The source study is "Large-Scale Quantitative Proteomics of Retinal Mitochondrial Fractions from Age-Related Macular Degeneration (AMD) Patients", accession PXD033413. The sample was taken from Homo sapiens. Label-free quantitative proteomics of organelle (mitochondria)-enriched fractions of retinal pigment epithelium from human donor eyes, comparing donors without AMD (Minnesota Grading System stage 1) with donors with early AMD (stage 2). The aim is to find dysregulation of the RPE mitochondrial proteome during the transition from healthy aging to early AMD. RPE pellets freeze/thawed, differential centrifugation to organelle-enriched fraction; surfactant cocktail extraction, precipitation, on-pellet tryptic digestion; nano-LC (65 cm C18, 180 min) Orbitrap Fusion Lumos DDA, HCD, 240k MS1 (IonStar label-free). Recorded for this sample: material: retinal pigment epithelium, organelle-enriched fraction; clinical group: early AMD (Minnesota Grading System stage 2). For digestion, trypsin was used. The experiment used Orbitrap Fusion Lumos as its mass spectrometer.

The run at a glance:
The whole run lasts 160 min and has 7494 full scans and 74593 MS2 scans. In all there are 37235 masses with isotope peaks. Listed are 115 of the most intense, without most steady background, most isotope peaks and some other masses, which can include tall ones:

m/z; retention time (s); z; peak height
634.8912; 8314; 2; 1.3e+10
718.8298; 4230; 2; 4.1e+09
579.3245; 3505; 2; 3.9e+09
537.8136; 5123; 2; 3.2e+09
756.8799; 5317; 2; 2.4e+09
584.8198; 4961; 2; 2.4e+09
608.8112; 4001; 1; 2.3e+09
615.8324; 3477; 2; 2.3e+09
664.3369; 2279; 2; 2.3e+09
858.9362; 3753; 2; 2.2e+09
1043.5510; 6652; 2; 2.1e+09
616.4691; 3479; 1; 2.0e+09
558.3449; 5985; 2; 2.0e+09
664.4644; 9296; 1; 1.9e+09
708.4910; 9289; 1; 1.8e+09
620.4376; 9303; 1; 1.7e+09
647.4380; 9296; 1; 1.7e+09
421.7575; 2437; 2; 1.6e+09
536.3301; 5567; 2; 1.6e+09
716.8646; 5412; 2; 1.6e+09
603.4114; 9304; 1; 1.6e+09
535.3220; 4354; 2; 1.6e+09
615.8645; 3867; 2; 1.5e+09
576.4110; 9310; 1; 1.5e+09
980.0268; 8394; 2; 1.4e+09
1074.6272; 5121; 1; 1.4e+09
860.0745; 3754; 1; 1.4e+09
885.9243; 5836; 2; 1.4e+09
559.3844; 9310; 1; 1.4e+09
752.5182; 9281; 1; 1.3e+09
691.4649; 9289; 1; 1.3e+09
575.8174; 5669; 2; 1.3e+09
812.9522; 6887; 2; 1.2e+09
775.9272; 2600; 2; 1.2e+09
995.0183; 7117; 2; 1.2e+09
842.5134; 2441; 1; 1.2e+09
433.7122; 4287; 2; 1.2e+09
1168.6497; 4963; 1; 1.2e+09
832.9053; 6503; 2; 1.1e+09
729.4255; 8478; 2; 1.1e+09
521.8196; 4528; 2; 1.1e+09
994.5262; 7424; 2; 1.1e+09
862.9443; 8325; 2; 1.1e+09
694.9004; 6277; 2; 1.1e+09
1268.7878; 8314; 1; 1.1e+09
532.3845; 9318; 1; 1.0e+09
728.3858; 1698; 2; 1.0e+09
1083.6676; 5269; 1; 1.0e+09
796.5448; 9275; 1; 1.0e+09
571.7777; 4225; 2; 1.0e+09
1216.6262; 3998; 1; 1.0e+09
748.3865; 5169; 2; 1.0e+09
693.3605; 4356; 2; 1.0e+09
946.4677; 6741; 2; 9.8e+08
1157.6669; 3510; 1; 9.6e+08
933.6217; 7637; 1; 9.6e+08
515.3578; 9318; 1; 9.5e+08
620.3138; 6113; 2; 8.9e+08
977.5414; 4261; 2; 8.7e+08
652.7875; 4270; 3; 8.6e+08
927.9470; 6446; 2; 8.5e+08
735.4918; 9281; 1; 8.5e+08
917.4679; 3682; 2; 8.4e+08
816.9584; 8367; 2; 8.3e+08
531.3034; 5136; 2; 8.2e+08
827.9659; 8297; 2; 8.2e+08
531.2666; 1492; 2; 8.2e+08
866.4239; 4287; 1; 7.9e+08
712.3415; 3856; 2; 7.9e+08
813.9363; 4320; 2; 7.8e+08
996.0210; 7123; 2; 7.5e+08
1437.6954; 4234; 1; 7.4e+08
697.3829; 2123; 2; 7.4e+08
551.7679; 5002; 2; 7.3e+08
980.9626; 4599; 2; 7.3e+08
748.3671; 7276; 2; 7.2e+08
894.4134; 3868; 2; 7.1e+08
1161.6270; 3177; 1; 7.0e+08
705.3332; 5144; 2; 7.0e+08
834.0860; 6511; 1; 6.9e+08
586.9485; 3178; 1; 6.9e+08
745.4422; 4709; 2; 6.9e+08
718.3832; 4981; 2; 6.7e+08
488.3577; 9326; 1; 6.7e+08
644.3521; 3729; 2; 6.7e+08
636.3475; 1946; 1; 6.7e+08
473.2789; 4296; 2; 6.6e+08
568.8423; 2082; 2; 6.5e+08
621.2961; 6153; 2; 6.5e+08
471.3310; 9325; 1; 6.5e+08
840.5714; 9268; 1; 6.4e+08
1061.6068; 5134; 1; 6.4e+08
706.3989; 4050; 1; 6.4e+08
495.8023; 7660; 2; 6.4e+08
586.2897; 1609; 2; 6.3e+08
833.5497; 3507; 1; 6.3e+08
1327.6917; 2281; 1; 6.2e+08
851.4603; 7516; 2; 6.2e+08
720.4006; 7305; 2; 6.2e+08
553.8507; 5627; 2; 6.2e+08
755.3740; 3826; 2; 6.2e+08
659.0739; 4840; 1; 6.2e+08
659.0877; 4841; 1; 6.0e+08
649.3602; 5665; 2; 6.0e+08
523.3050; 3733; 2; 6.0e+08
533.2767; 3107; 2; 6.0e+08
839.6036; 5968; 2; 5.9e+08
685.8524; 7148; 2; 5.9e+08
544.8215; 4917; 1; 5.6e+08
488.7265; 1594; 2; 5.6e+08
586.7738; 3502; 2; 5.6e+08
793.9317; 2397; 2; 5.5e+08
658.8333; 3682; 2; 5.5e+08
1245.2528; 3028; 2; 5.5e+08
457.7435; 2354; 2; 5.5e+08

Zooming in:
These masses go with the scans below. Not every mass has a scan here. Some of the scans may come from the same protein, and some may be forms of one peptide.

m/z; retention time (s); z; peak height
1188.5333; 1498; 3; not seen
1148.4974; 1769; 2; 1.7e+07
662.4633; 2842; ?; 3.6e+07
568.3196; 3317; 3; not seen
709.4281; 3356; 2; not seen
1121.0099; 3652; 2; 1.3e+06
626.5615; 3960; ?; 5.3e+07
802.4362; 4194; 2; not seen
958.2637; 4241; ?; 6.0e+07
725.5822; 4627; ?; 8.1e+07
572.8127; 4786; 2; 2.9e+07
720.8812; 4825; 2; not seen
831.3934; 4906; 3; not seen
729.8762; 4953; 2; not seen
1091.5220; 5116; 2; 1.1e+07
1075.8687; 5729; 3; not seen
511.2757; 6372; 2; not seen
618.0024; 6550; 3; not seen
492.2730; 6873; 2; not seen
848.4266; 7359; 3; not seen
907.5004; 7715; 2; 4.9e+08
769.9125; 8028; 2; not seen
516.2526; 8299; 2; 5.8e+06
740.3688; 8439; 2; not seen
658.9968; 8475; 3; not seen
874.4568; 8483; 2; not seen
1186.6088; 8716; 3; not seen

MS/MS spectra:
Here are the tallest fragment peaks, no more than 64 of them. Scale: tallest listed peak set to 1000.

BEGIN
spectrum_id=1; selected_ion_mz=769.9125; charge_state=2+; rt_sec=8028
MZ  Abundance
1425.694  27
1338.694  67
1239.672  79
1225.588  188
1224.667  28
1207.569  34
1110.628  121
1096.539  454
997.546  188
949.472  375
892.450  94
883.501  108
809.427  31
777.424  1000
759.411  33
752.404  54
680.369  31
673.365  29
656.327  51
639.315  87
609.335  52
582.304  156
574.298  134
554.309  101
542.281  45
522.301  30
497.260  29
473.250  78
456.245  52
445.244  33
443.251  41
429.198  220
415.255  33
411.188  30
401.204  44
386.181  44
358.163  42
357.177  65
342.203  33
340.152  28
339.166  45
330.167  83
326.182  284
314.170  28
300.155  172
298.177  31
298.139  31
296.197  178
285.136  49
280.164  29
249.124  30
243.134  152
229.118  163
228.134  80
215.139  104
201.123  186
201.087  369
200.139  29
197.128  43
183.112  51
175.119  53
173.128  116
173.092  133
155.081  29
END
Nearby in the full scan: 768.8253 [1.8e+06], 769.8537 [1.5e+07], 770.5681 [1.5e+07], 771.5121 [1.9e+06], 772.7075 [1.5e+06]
Fragment ions:
ion	m/z
a2	173.092
b2	201.087
int PVT-H2O	280.164
int PVT	298.177
b3	300.155
y3	326.182
int EIN-H2O	339.166
int EVE-H2O	340.152
int VEI	342.203
int EIN	357.177
int EVE	358.163
int TFH	386.181
a4	401.204
b4-H2O	411.188
b4	429.198
int PVTF	445.244
int VEIN	456.245
y4	473.250
b5	542.281
y5	574.298
int PVTFH	582.304
b6	656.327
y6	673.365
y7-H2O	752.404
y8	883.501
y9	997.546
y10	1110.628
y11	1239.672
Ranking:
#1 AEVEINIPVTFHGL	99%
From: Retinoid isomerohydrolase (RPE65, Q16518)

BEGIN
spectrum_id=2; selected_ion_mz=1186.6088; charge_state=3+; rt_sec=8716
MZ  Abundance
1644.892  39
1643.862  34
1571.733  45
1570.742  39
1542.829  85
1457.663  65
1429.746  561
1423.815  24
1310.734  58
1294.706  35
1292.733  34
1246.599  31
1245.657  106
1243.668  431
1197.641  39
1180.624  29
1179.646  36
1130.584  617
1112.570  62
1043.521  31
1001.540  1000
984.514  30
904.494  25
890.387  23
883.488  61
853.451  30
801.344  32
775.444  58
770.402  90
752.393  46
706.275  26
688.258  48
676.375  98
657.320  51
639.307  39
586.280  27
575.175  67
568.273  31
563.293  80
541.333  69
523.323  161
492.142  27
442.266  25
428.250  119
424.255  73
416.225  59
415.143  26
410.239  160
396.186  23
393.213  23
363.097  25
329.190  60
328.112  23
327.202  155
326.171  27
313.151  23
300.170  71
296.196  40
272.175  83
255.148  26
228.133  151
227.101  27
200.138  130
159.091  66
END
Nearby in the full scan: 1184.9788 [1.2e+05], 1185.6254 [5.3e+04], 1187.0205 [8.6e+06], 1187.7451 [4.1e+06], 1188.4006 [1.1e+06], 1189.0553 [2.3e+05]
Fragment ions:
ion	m/z
immonium W	159.091
a2	200.138
int EP	227.101
b2	228.133
y2-NH3	255.148
y2	272.175
int IW	300.170
int PNT	313.151
int PEV	326.171
b3	327.202
y3	329.190
int C[Carbamidomethyl]SD	363.097
b4-H2O	410.239
y4	416.225
b4	428.250
int C[Carbamidomethyl]SDE	492.142
b5-H2O	523.323
b5	541.333
y5	563.293
int PNTTAT	586.280
y6	676.375
y7	775.444
y8	904.494
y9-NH3	984.514
y9	1001.540
y10-H2O	1112.570
y10	1130.584
b12-H2O	1179.646
b12	1197.641
y11	1243.668
b13-H2O	1292.733
b13	1310.734
b14	1423.815
y12	1429.746
y13	1542.829
y14	1643.862
Ranking:
#1 NLVTLPNTTATAILC[Carbamidomethyl]SDETIWLEPEVLFSGPR	99%
From: Retinoid isomerohydrolase (RPE65, Q16518)

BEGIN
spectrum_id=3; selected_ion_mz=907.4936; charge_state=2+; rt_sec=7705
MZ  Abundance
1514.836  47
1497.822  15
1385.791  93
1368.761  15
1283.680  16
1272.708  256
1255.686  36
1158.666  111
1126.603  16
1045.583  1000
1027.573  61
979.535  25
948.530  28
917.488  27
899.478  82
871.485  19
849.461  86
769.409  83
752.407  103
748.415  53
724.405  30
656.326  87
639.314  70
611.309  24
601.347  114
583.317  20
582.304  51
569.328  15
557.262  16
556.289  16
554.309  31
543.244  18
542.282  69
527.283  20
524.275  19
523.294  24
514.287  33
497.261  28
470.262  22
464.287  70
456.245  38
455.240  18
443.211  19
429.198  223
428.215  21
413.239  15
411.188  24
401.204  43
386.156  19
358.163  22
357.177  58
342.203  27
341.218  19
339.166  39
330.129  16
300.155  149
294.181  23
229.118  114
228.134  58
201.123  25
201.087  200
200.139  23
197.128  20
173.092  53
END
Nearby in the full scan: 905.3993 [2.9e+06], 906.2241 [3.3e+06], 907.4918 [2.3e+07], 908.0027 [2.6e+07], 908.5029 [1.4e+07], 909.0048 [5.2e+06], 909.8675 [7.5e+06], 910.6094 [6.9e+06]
Compared with scan 1, this peptide measures about 275.16 Da heavier. The peaks in common include that scan's b2, b3, b4, b5 and b6. Moved by the same mass: scan 1's y3 to 601.347 (y5 here), y4 to 748.415 (y6 here), y5 to 849.461 (y7 here), y6 to 948.530 (y8 here), y8 to 1158.666 (y10 here).
Fragment ions:
ion	m/z
a2	173.092
int PV	197.128
int IN-CO	200.139
b2	201.087
int VT	201.123
int IN	228.134
int EV	229.118
y2	294.181
b3	300.155
int EIN-H2O	339.166
int INI	341.218
int VEI	342.203
int EIN	357.177
int EVE	358.163
a4	401.204
b4-H2O	411.188
b4	429.198
int FHGL	455.240
int VEIN	456.245
y4	464.287
int EINI	470.262
y9-H2O^2	514.287
y9^2	523.294
b5-H2O	524.275
b5	542.282
int PVTFH	582.304
y5	601.347
b6	656.326
y6	748.415
b7	769.409
y7	849.461
y8	948.530
y9-H2O	1027.573
y9	1045.583
y10	1158.666
y11-NH3	1255.686
y11	1272.708
y12-NH3	1368.761
y12	1385.791
y13-NH3	1497.822
y13	1514.836
Ranking:
#1 AEVEINIPVTFHGLFK	99%
From: Retinoid isomerohydrolase (RPE65, Q16518)

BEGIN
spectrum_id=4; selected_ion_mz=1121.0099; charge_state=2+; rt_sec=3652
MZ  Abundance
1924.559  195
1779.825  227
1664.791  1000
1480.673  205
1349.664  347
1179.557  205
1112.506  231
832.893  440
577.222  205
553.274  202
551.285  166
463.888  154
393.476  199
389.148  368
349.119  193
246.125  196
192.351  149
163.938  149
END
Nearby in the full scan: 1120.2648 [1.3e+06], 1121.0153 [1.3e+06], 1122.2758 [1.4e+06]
Fragment ions:
ion	m/z
b3	349.119
int C[Carbamidomethyl]ID	389.148
y4	551.285
b5	577.222
y14^2	832.893
prec-NH3^2	1112.506
y9	1179.557
y11	1349.664
y14	1664.791
y15	1779.825
Ranking:
#1 TSC[Carbamidomethyl]IDPSMGLNEEQKEFQK	90%
From: Isobutyryl-CoA dehydrogenase, mitochondrial (ACAD8, Q9UKU7)

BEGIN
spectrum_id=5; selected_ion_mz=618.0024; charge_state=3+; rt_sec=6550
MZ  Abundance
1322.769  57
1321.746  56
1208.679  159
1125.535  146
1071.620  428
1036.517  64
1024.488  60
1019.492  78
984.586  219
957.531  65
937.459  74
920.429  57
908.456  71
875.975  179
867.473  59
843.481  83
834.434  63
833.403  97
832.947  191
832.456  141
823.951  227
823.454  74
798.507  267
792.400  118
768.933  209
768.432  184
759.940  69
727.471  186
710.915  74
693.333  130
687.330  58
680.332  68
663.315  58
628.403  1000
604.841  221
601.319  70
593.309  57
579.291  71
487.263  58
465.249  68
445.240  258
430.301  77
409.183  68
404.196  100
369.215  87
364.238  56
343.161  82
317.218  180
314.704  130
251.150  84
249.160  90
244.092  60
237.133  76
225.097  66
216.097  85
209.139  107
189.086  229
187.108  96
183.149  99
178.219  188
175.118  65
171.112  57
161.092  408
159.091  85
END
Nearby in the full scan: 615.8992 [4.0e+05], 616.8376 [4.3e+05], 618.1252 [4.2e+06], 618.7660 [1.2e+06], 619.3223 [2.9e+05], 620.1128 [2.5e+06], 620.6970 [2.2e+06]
Fragment ions:
ion	m/z
immonium W	159.091
a2	161.092
int AV	171.112
b2	189.086
int SQ	216.097
int HS	225.097
int QD	244.092
int LH	251.150
y6^2	314.704
y3	317.218
int QDV	343.161
y7^2	364.238
int AVPT	369.215
y4	430.301
y11^2	604.841
y6	628.403
y13^2	710.915
y7	727.471
y14^2	768.432
y14^2 13C	768.933
y8	798.507
y15-H2O^2	823.454
y15-NH3^2	823.951
y15^2	832.456
y16^2	875.975
y9	984.586
y10	1071.620
b10	1125.535
y11	1208.679
Ranking:
#1 TSQDVLHSWAVPTLGLK	99%
From: Cytochrome c oxidase subunit 2 (MT-CO2, P00403)

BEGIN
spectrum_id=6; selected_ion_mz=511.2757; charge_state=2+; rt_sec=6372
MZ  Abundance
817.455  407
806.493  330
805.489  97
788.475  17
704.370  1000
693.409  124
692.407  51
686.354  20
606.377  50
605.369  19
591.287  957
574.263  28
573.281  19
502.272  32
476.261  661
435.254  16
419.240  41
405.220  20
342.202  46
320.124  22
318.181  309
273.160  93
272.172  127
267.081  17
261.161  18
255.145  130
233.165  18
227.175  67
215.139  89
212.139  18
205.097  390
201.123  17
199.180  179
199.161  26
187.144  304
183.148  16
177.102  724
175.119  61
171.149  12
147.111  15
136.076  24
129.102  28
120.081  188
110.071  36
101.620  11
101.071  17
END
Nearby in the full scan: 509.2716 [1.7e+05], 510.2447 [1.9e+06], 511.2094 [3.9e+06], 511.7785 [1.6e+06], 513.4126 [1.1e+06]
Fragment ions: -
Ranking: unassigned

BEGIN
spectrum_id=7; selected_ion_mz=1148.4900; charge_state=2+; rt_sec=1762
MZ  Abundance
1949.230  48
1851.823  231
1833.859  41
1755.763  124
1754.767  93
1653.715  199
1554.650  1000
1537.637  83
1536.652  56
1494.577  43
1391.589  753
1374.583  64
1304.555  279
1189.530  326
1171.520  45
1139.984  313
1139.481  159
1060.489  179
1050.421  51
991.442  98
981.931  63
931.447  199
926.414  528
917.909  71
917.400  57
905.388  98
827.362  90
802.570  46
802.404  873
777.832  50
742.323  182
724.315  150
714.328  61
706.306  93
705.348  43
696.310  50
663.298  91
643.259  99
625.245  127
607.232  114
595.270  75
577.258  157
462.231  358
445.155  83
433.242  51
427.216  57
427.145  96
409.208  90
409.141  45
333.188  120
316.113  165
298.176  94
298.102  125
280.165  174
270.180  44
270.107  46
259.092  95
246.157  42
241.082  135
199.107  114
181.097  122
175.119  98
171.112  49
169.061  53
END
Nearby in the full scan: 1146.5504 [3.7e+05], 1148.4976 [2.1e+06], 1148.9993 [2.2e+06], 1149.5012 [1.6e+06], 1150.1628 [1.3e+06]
Fragment ions:
ion	m/z
b2-H2O	169.061
int PT-CO	171.112
y1	175.119
int PT-H2O	181.097
int PT	199.107
int EE-H2O	241.082
y2	246.157
int EE	259.092
int PTV-H2O	280.165
b3-H2O	298.102
int PTV	298.176
b3	316.113
y3	333.188
b4-H2O	427.145
int EPTV	427.216
b4	445.155
y4	462.231
y5	577.258
y10^2	595.270
b6-H2O	625.245
b6	643.259
int PTVYSD	663.298
y6	705.348
a7	714.328
b7-H2O	724.315
b7	742.323
y13^2	777.832
y7	802.404
y14^2	827.362
b8	905.388
y16-NH3^2	917.909
y16^2	926.414
y8	931.447
y17-H2O^2	981.931
y9	1060.489
prec-H2O^2	1139.481
prec-NH3^2	1139.984
y10-H2O	1171.520
y10	1189.530
y11	1304.555
y12	1391.589
b13	1494.577
y13-H2O	1536.652
y13-NH3	1537.637
y13	1554.650
y14	1653.715
y15	1754.767
y15 13C	1755.763
y16	1851.823
Ranking:
#1 EGEEPTVYSDEEEPKDESAR	99%
From: Membrane-associated progesterone receptor component 1 (PGRMC1, O00264)

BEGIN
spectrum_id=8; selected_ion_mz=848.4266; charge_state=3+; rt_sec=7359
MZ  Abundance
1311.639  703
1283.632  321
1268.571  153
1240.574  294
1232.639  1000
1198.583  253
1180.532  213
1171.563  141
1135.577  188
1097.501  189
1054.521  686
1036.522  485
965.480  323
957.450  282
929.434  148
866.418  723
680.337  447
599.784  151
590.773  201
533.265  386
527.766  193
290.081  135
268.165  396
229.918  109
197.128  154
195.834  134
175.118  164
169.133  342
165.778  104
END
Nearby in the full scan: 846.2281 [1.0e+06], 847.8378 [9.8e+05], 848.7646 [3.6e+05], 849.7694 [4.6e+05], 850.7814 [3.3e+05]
Fragment ions:
ion	m/z
int PV-CO	169.133
y1	175.118
int PV	197.128
int PVA	268.165
b2	290.081
y5	533.265
b11-H2O^2	590.773
b11^2	599.784
y6	680.337
y7	866.418
y8	965.480
y9	1036.522
b10	1097.501
y10	1135.577
b11-H2O	1180.532
y11	1232.639
a12	1283.632
b12	1311.639
Ranking:
#1 C[Carbamidomethyl]ETSPRPTPATLPVAVWFGATER	99%
From: Plexin-B1 (PLXNB1, O43157)

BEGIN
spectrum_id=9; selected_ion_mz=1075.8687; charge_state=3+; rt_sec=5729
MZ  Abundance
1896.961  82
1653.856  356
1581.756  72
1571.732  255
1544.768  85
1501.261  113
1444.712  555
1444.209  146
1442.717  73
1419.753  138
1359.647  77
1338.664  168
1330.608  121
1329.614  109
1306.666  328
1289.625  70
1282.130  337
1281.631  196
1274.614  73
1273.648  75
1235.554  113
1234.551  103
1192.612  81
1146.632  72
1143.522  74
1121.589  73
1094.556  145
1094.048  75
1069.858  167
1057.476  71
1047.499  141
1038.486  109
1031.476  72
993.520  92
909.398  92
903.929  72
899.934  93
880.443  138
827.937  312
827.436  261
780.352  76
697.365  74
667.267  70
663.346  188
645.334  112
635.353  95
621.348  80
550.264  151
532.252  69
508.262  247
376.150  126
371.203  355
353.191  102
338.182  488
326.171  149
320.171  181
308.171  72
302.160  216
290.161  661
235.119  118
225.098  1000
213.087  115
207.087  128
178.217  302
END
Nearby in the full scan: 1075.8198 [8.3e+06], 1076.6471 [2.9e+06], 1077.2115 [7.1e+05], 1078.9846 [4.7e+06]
Fragment ions: -
Ranking: no reliable match
A peptide near this m/z would explain some peaks: HSLPDLPYDYGALEPHINAQIMQLHHSK, charge 3, m/z 1075.53; its peaks: b2 225.098, b3 338.182, y3 371.203, y4 508.262, b5 550.264, y5 621.348, b6 663.346, y7 880.443, b9 1038.486, y9 1121.589, y11 1306.666, b12 1329.614, y12 1419.753, b14 1571.732, y14 1653.856

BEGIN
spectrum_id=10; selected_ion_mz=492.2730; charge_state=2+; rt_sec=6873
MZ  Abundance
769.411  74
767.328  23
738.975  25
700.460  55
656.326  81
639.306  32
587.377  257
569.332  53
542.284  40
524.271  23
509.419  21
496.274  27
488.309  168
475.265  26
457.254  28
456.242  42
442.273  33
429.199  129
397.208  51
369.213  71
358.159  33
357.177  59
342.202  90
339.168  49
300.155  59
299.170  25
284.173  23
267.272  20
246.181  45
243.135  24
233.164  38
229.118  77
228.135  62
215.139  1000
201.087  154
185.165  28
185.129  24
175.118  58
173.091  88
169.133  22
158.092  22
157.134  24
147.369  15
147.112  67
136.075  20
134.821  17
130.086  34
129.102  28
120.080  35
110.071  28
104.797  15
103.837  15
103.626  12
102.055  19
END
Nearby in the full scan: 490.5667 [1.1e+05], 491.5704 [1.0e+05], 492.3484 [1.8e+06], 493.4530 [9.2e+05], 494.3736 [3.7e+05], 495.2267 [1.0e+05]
Against scan 1, the neutral mass is about 555.28 Da lighter. The peaks in common include that scan's b2, b3, b4, b5 and b6. Shifted by that mass: scan 1's y9 to 442.273 (y4 here).
Fragment ions:
ion	m/z
immonium E	102.055
a2	173.091
b2	201.087
y2	215.139
int IN	228.135
int EV	229.118
int EI	243.135
b3	300.155
int EIN-H2O	339.168
int VEI	342.202
int EIN	357.177
int EVE	358.159
b4	429.199
y4	442.273
b5-H2O	524.271
b5	542.284
b6-NH3	639.306
b6	656.326
b7	769.411
Ranking:
#1 AEVEINIPV	99%
From: Retinoid isomerohydrolase (RPE65, Q16518)

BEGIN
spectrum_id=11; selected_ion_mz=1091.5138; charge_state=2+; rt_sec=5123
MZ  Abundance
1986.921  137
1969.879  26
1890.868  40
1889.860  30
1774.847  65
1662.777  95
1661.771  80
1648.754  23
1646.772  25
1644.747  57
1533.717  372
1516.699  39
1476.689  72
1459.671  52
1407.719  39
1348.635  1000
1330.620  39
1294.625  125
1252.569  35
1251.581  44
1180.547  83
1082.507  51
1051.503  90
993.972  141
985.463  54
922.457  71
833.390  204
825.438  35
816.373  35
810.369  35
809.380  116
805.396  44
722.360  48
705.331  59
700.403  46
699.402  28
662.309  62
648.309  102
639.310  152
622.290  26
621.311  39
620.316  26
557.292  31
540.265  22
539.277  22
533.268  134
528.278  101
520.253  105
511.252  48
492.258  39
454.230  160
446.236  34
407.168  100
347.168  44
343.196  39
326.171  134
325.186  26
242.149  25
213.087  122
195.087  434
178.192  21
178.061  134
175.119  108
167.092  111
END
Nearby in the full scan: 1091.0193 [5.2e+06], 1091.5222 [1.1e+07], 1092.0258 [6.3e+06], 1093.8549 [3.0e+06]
Fragment ions: -
Ranking: no confident match
A peptide near this m/z would explain some peaks: GHPDLQGQPAEEIFESVGDR, charge 2, m/z 1091.01; its peaks: y1 175.119, b2 195.087, y3 347.168, b4 407.168, y4 446.236, b5 520.253, y5 533.268, b6 648.309, y6 662.309, b7 705.331, y7 809.380, b8 833.390, y8 922.457, y9 1051.503, y10 1180.547, y11 1251.581, y12 1348.635, y13 1476.689, y14 1533.717, b15 1648.754, y15 1661.771

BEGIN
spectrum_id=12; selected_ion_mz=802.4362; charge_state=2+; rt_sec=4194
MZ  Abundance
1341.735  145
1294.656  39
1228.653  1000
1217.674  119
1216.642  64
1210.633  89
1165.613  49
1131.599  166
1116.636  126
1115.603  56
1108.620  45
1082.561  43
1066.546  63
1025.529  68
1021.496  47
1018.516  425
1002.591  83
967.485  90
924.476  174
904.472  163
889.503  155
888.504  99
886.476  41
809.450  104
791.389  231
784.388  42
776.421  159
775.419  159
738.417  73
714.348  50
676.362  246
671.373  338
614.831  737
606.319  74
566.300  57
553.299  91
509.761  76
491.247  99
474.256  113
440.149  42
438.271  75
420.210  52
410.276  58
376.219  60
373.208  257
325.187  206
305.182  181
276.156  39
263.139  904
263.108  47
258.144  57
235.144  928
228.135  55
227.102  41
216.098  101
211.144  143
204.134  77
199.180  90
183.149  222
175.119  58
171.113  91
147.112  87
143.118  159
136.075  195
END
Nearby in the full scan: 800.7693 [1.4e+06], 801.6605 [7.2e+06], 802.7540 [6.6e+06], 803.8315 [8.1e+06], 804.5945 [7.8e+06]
Fragment ions:
ion	m/z
immonium Y	136.075
y1	147.112
int LP-CO	183.149
y2	204.134
int LP	211.144
int LN	228.135
a2	235.144
b2	263.139
y3	305.182
int PLN	325.187
b3	376.219
y4	420.210
int LPLN	438.271
y5	491.247
y9^2	509.761
int PLNID	553.299
y10^2	566.300
y11-NH3^2	606.319
y11^2	614.831
y12^2	671.373
y6	676.362
int PLNIDK[Carbamidomethyl]	738.417
y7	791.389
y8	904.472
y9	1018.516
y10	1131.599
y11-H2O	1210.633
y11	1228.653
y12	1341.735
Ranking:
#1 YVLPLNIDK[Carbamidomethyl]ADTGK	90%
From: Retinoid isomerohydrolase (RPE65, Q16518)

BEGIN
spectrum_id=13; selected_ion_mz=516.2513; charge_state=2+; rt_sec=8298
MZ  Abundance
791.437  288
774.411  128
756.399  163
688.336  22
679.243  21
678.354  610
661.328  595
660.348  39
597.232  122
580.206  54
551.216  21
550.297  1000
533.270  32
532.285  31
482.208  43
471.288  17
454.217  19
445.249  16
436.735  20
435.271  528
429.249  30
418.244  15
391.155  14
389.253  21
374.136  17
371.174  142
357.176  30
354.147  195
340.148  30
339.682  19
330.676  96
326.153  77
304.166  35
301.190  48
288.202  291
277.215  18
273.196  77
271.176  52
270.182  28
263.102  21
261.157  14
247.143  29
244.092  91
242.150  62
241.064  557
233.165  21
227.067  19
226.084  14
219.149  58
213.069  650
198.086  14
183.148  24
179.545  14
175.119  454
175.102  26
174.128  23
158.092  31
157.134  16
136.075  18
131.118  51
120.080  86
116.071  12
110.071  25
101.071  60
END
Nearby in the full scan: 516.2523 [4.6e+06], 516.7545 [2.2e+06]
Fragment ions:
ion	m/z
immonium Q	101.071
immonium F	120.080
y1-NH3	158.092
y1	175.119
a2	213.069
int FL-CO	233.165
b2	241.064
int LQ	242.150
int QD	244.092
int FL	261.157
int DF	263.102
y2-NH3	271.176
y2	288.202
a3	326.153
y5-H2O^2	330.676
y5^2	339.682
b3	354.147
int LQD	357.176
y3-NH3	418.244
y3	435.271
b4	482.208
y4-H2O	532.285
y4-NH3	533.270
y4	550.297
b5-NH3	580.206
b5	597.232
y5-H2O	660.348
y5-NH3	661.328
y5	678.354
y6-NH3	774.411
y6	791.437
Ranking:
#1 C[Pyro-carbamidomethyl]PLQDFLR	75%
#2 something else	25%
From: Lysosomal acid phosphatase (ACP2, P11117), if the peptide is right

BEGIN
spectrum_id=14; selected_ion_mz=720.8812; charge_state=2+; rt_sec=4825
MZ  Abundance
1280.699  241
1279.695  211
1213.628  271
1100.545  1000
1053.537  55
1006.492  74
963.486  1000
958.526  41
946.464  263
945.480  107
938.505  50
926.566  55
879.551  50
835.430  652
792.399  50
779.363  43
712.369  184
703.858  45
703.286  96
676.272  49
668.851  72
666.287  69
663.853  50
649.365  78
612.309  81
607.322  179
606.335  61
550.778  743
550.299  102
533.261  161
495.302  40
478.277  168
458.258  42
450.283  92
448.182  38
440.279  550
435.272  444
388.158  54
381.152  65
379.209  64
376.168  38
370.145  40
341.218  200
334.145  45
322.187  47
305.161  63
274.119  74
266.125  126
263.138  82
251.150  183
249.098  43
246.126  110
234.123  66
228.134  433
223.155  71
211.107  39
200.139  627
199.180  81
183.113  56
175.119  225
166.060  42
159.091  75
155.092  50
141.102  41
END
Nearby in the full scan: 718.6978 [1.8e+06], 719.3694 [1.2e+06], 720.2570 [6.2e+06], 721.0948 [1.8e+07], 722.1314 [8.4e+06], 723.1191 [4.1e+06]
Fragment ions:
ion	m/z
y1	175.119
a2	200.139
b2-NH3	211.107
int LH-CO	223.155
b2	228.134
int LH	251.150
int HQ	266.125
y2-NH3	305.161
y2	322.187
b3	341.218
int LHQ	379.209
int HQD	381.152
y3	435.272
a4	450.283
b4	478.277
y4	550.299
y9^2	550.778
b5	606.335
y10^2	607.322
y5	649.365
prec-NH3^2	712.369
b7	792.399
y7	835.430
y8-H2O	945.480
y8-NH3	946.464
y8	963.486
b9	1006.492
y9	1100.545
y10	1213.628
Ranking:
#1 NLLHQDAVDLFR	99%
From: Synaptojanin-2-binding protein (SYNJ2BP, P57105)

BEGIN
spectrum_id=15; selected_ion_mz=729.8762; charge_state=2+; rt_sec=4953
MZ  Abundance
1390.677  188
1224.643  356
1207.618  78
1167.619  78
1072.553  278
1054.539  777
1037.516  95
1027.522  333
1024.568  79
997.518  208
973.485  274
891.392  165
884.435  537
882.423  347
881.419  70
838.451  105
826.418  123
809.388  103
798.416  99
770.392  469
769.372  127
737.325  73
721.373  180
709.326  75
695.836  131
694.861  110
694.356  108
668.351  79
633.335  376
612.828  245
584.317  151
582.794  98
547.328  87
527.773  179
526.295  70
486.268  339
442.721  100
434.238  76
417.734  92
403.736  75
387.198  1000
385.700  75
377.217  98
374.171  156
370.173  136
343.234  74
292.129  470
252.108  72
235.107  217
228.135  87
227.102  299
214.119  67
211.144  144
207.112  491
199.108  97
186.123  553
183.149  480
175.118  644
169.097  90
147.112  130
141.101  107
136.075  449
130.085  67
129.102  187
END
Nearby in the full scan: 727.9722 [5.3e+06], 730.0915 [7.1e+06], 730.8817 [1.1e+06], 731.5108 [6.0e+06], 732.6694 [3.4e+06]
Fragment ions:
ion	m/z
immonium Y	136.075
y1	175.118
a2	207.112
int LN	228.135
b2	235.107
int NH	252.108
b3	292.129
y3-NH3	370.173
y6^2	385.700
y3	387.198
y7^2	442.721
y4	486.268
y9^2	527.773
y10^2	584.317
y11^2	612.828
y5	633.335
y12^2	694.356
y12^2 13C	694.861
y6	770.392
b8-NH3	809.388
b8	826.418
y7	884.435
b9	973.485
y8	997.518
y9-NH3	1037.516
y9	1054.539
b10	1072.553
y10	1167.619
y11-NH3	1207.618
y11	1224.643
Ranking:
#1 AYGLGLNHFVPDR	99%
From: Retinoid isomerohydrolase (RPE65, Q16518)

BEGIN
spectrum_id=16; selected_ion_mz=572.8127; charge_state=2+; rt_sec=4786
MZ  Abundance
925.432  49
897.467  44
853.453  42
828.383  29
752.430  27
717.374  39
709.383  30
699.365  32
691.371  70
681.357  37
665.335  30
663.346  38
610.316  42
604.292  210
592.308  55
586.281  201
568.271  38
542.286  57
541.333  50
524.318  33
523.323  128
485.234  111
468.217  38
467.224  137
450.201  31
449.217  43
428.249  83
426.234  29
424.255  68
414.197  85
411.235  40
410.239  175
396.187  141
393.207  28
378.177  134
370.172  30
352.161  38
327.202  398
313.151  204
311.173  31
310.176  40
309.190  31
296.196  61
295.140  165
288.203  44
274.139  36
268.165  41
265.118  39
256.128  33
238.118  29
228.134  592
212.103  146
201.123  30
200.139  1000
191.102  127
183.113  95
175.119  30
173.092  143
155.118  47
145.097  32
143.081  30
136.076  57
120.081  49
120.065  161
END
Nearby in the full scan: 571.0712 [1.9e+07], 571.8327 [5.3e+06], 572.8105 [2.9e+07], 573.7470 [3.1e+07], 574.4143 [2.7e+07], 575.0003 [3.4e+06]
Relative to scan 2, this peptide measures about 2413.19 Da lighter. Shared peaks include that scan's b2, b3, b4 and b5.
Fragment ions:
ion	m/z
y1	120.065
y2-H2O	173.092
int VT-H2O	183.113
y2	191.102
a2	200.139
int VT	201.123
int PN	212.103
b2	228.134
y3-H2O	274.139
int PNT-H2O	295.140
b3-H2O	309.190
b3-NH3	310.176
int PNT	313.151
b3	327.202
b4-H2O	410.239
int PNTT	414.197
int TLPN	426.234
b4	428.249
int PNTTA	485.234
b5-H2O	523.323
b5	541.333
y6-H2O	586.281
y6	604.292
y7-H2O	699.365
y7	717.374
b7	752.430
Ranking:
#1 NLVTLPNTTAT	99%
From: Retinoid isomerohydrolase (RPE65, Q16518)

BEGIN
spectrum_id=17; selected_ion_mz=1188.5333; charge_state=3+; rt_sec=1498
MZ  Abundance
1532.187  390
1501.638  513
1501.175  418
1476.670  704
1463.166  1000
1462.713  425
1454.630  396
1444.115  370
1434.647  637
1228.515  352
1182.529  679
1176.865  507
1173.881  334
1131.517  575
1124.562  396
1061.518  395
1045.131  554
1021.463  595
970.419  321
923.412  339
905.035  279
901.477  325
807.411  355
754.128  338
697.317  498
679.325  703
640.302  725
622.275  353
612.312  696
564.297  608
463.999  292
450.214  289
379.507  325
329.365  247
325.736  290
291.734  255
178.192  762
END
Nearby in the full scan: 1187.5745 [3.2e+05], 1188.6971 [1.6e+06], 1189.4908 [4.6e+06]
Fragment ions:
ion	m/z
y5	564.297
a7	612.312
b7	640.302
y6	679.325
b8	697.317
y7	807.411
b10	923.412
b12	1131.517
prec-H2O^3	1182.529
b23^2	1228.515
b27-NH3^2	1434.647
Ranking:
#1 GSSLSAHGPEAHATETHC[Carbamidomethyl]HETEESTIKDSTTQK	90%
From: Monocarboxylate transporter 5 (SLC16A4, O15374)

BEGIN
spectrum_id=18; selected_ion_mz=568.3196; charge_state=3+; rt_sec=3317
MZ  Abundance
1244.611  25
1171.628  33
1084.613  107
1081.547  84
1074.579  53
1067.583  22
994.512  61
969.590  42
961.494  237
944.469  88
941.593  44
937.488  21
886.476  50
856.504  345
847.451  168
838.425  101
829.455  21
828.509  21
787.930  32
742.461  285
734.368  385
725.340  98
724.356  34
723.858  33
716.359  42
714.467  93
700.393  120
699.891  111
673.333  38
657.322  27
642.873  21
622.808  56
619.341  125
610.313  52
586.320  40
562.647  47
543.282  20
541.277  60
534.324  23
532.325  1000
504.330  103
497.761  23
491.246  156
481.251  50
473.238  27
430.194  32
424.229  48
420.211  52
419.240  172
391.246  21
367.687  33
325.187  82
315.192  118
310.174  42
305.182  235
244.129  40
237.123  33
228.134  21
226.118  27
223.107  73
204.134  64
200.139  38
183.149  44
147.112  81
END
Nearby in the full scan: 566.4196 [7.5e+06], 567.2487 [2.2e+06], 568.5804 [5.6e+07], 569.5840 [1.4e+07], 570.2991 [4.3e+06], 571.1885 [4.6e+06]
Relative to scan 12, the neutral mass is about 99.08 Da heavier. The peaks in common include scan 12's y1, y2, y3, y4 and y5.
Fragment ions:
ion	m/z
y1	147.112
int KA	200.139
y2	204.134
int LN	228.134
y5-H2O^2	237.123
int DK	244.129
y3	305.182
y6^2	310.174
b5^2	315.192
int PLN	325.187
y7^2	367.687
a3	391.246
b3	419.240
y4	420.211
y8^2	424.229
int DKAD	430.194
y5-H2O	473.238
y9^2	481.251
y5	491.246
a4	504.330
b4	532.325
prec-NH3^3	562.647
y11^2	586.320
y6	619.341
b12^2	699.891
b12^2 13C	700.393
a6	714.467
y7-H2O	716.359
y7	734.368
b6	742.461
a7	828.509
y8	847.451
b7	856.504
a8	941.593
y9-NH3	944.469
y9	961.494
b8	969.590
b9-NH3	1067.583
y10	1074.579
b9	1084.613
y11	1171.628
Ranking:
#1 RYVLPLNIDKADTGK	99%
From: Retinoid isomerohydrolase (RPE65, Q16518)

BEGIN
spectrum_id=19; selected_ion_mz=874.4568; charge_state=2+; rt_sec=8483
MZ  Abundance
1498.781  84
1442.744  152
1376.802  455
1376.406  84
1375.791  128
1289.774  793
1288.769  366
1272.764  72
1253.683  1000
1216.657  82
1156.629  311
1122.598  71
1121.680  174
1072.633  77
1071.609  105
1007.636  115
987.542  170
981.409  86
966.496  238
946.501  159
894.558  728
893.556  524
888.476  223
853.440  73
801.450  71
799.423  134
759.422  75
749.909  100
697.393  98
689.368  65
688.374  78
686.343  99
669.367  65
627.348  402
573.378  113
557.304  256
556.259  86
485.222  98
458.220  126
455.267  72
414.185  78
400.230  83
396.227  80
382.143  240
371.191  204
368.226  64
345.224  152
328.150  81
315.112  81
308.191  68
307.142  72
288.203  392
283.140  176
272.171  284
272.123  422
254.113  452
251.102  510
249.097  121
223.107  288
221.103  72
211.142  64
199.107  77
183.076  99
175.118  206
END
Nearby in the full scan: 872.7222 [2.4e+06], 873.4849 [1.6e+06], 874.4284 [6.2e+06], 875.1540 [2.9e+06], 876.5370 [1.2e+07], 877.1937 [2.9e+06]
Fragment ions:
ion	m/z
y1	175.118
a2	223.107
b2	251.102
y2	288.203
b3	382.143
int PPLF	455.267
y5	557.304
y11^2	627.348
y6	686.343
int PPLFLE	697.393
y7	799.423
y8	946.501
y10	1156.629
y11	1253.683
Ranking:
#1 SYMLPPLFLEPGDLR	99%
From: Cytochrome c oxidase subunit 2 (MT-CO2, P00403)

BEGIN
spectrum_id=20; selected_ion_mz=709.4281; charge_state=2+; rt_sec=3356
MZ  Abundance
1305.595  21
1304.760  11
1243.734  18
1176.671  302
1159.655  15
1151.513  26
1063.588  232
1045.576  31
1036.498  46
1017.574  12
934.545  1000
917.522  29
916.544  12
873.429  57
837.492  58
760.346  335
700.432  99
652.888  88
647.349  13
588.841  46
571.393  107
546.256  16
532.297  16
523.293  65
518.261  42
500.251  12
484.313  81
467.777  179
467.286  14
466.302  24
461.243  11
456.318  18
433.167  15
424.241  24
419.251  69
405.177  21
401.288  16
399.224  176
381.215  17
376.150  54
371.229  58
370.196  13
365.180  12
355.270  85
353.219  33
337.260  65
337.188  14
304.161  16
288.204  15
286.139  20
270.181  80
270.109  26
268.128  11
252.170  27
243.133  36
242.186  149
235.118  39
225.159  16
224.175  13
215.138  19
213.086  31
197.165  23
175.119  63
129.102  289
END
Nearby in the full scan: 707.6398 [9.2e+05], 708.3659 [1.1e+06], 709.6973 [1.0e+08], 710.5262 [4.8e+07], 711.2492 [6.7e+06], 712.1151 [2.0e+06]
Fragment ions:
ion	m/z
y1	175.119
int LE-CO	215.138
b2-H2O	224.175
b2-NH3	225.159
int PH	235.118
b2	242.186
int LE	243.133
y2	288.204
b3-H2O	337.260
int KLE-H2O	353.219
b3	355.270
int KLE	371.229
y3	401.288
y7^2	419.251
b7^2	424.241
a4	456.318
b4-H2O	466.302
b4-NH3	467.286
y8^2	467.777
b4	484.313
y9-H2O^2	523.293
y9^2	532.297
y5	571.393
y10^2	588.841
int PHEGLL	647.349
y11^2	652.888
y6	700.432
y7	837.492
y8-H2O	916.544
y8-NH3	917.522
y8	934.545
b9	1017.574
y9-H2O	1045.576
y9	1063.588
y10-NH3	1159.655
y10	1176.671
b11	1243.734
y11	1304.760
Ranking:
#1 LKLEPHEGLLLR	99%
From: Amino acid transporter heavy chain SLC3A2 (SLC3A2, P08195)

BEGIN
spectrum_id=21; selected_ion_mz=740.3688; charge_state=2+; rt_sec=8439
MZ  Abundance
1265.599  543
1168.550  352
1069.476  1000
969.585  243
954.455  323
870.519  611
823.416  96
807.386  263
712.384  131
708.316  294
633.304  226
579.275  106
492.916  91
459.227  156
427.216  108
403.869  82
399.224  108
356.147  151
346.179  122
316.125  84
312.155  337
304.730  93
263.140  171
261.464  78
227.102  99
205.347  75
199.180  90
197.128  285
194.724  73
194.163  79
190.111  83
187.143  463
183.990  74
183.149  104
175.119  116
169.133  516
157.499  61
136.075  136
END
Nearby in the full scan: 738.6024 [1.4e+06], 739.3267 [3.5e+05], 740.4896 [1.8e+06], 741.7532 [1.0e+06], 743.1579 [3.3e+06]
Fragment ions:
ion	m/z
y1	175.119
a2	187.143
b2-H2O	197.128
int PVD	312.155
int PVDF	459.227
y4	579.275
y10^2	633.304
y5	708.316
y6	807.386
y7	954.455
y8	1069.476
y9	1168.550
y10	1265.599
Ranking:
#1 TLPVDFVEC[Carbamidomethyl]LMR	99%
From: Formin-like protein 2 (FMNL2, Q96PY5) (or a close relative)

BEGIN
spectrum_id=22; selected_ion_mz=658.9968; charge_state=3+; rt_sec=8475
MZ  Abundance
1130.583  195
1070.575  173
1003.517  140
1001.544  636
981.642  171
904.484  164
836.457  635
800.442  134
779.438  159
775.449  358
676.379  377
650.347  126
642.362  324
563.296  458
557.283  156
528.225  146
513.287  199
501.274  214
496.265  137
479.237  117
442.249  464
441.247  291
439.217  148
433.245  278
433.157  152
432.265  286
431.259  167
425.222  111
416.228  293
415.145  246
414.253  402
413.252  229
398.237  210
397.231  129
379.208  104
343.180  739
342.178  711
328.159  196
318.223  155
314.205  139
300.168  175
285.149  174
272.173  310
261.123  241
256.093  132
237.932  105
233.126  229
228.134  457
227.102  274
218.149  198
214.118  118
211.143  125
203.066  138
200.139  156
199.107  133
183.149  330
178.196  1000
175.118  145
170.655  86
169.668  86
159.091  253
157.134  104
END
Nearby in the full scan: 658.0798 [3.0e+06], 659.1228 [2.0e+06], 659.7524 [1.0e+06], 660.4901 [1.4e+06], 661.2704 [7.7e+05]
Compared with scan 2, this peptide measures about 1582.84 Da lighter. Shared peaks include scan 2's y2, y4, y5, y6, y7, y8, y9 and y10.
Fragment ions:
ion	m/z
immonium W	159.091
y1	175.118
b2	203.066
y2	272.173
int IWL	413.252
b4-H2O	415.145
y4	416.228
b4	433.157
y9^2	501.274
b5-H2O	528.225
y10-NH3^2	557.283
y5	563.296
y6	676.379
y7	775.449
y8	904.484
y9	1001.544
y10	1130.583
Ranking:
#1 SDETIWLEPEVLFSGPR	99%
From: Retinoid isomerohydrolase (RPE65, Q16518)

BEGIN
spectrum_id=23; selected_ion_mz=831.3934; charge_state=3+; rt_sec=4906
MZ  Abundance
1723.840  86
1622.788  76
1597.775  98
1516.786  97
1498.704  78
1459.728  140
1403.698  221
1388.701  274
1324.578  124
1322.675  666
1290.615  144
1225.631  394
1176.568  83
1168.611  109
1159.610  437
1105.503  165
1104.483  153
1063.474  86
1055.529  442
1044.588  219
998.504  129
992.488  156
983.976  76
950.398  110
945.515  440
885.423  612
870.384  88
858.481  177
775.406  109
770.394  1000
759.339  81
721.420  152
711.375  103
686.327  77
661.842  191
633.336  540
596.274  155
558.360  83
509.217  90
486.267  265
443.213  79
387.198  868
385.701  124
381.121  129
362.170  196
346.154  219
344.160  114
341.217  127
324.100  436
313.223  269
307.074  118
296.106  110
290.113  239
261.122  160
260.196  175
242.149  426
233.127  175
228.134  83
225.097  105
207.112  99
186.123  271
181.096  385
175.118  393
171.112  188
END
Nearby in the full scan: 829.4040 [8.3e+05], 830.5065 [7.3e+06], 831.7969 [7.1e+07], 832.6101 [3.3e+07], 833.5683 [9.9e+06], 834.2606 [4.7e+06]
Against scan 15, this peptide measures about 1033.42 Da heavier. Recurring here: scan 15's y1, y3, y4, y5, y6 and y6^2.
Fragment ions:
ion	m/z
int GL	171.112
y1	175.118
int GK	186.123
int GLG	228.134
int PY-CO	233.127
int PY	261.122
a2	296.106
b2	324.100
int GLGL	341.217
int PYT-H2O	344.160
int C[Carbamidomethyl]GK	346.154
int PYT	362.170
b3	381.121
y6^2	385.701
y3	387.198
y7^2	443.213
y4	486.267
b4	509.217
int PYTYA	596.274
y5	633.336
int PYTYAY	759.339
y6	770.394
b7	870.384
y7	885.423
y17-NH3^2	983.976
y17^2	992.488
y8	998.504
y9	1055.529
b9	1104.483
y10	1168.611
y11	1225.631
b11	1324.578
y12	1388.701
y13	1459.728
y14	1622.788
y15	1723.840
Ranking:
#1 YC[Carbamidomethyl]GKPYTYAYGLGLN[Deamidated]HFVPDR	99%
From: Retinoid isomerohydrolase (RPE65, Q16518)

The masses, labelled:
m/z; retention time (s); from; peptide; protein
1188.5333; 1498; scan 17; GSSLSAHGPEAHATETHC[Carbamidomethyl]HETEESTIKDSTTQK; SLC16A4
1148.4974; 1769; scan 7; EGEEPTVYSDEEEPKDESAR; PGRMC1
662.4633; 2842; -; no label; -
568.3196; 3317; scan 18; RYVLPLNIDKADTGK; RPE65
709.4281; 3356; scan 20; LKLEPHEGLLLR; SLC3A2
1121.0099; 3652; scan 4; TSC[Carbamidomethyl]IDPSMGLNEEQKEFQK; ACAD8
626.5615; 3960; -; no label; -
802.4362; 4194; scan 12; YVLPLNIDK[Carbamidomethyl]ADTGK; RPE65
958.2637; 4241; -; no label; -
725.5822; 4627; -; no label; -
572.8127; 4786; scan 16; NLVTLPNTTAT; RPE65
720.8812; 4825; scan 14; NLLHQDAVDLFR; SYNJ2BP
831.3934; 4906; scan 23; YC[Carbamidomethyl]GKPYTYAYGLGLN[Deamidated]HFVPDR; RPE65
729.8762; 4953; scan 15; AYGLGLNHFVPDR; RPE65
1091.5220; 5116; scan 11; no label; -
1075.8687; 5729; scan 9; no label; -
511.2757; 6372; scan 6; no label; -
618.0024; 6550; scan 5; TSQDVLHSWAVPTLGLK; MT-CO2
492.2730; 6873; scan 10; AEVEINIPV; RPE65
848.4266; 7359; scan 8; C[Carbamidomethyl]ETSPRPTPATLPVAVWFGATER; PLXNB1
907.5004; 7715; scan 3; AEVEINIPVTFHGLFK; RPE65
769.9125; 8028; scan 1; AEVEINIPVTFHGL; RPE65
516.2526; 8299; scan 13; C[Pyro-carbamidomethyl]PLQDFLR (uncertain); ACP2, if the peptide is right
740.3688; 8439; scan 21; TLPVDFVEC[Carbamidomethyl]LMR; FMNL2 (or a close relative)
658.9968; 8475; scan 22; SDETIWLEPEVLFSGPR; RPE65
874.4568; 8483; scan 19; SYMLPPLFLEPGDLR; MT-CO2
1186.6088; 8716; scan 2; NLVTLPNTTATAILC[Carbamidomethyl]SDETIWLEPEVLFSGPR; RPE65

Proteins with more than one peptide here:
- Scans 1, 2, 3, 10, 12, 15, 16, 18, 22 and 23: 10 peptides of Retinoid isomerohydrolase (RPE65, Q16518). These scans cover residues 367-413, 426-446 and 516-531 of its 533 residues.
- Scans 5 and 19: 2 peptides of Cytochrome c oxidase subunit 2 (MT-CO2, P00403). These scans cover residues 120-134 and 155-171 of its 227 residues.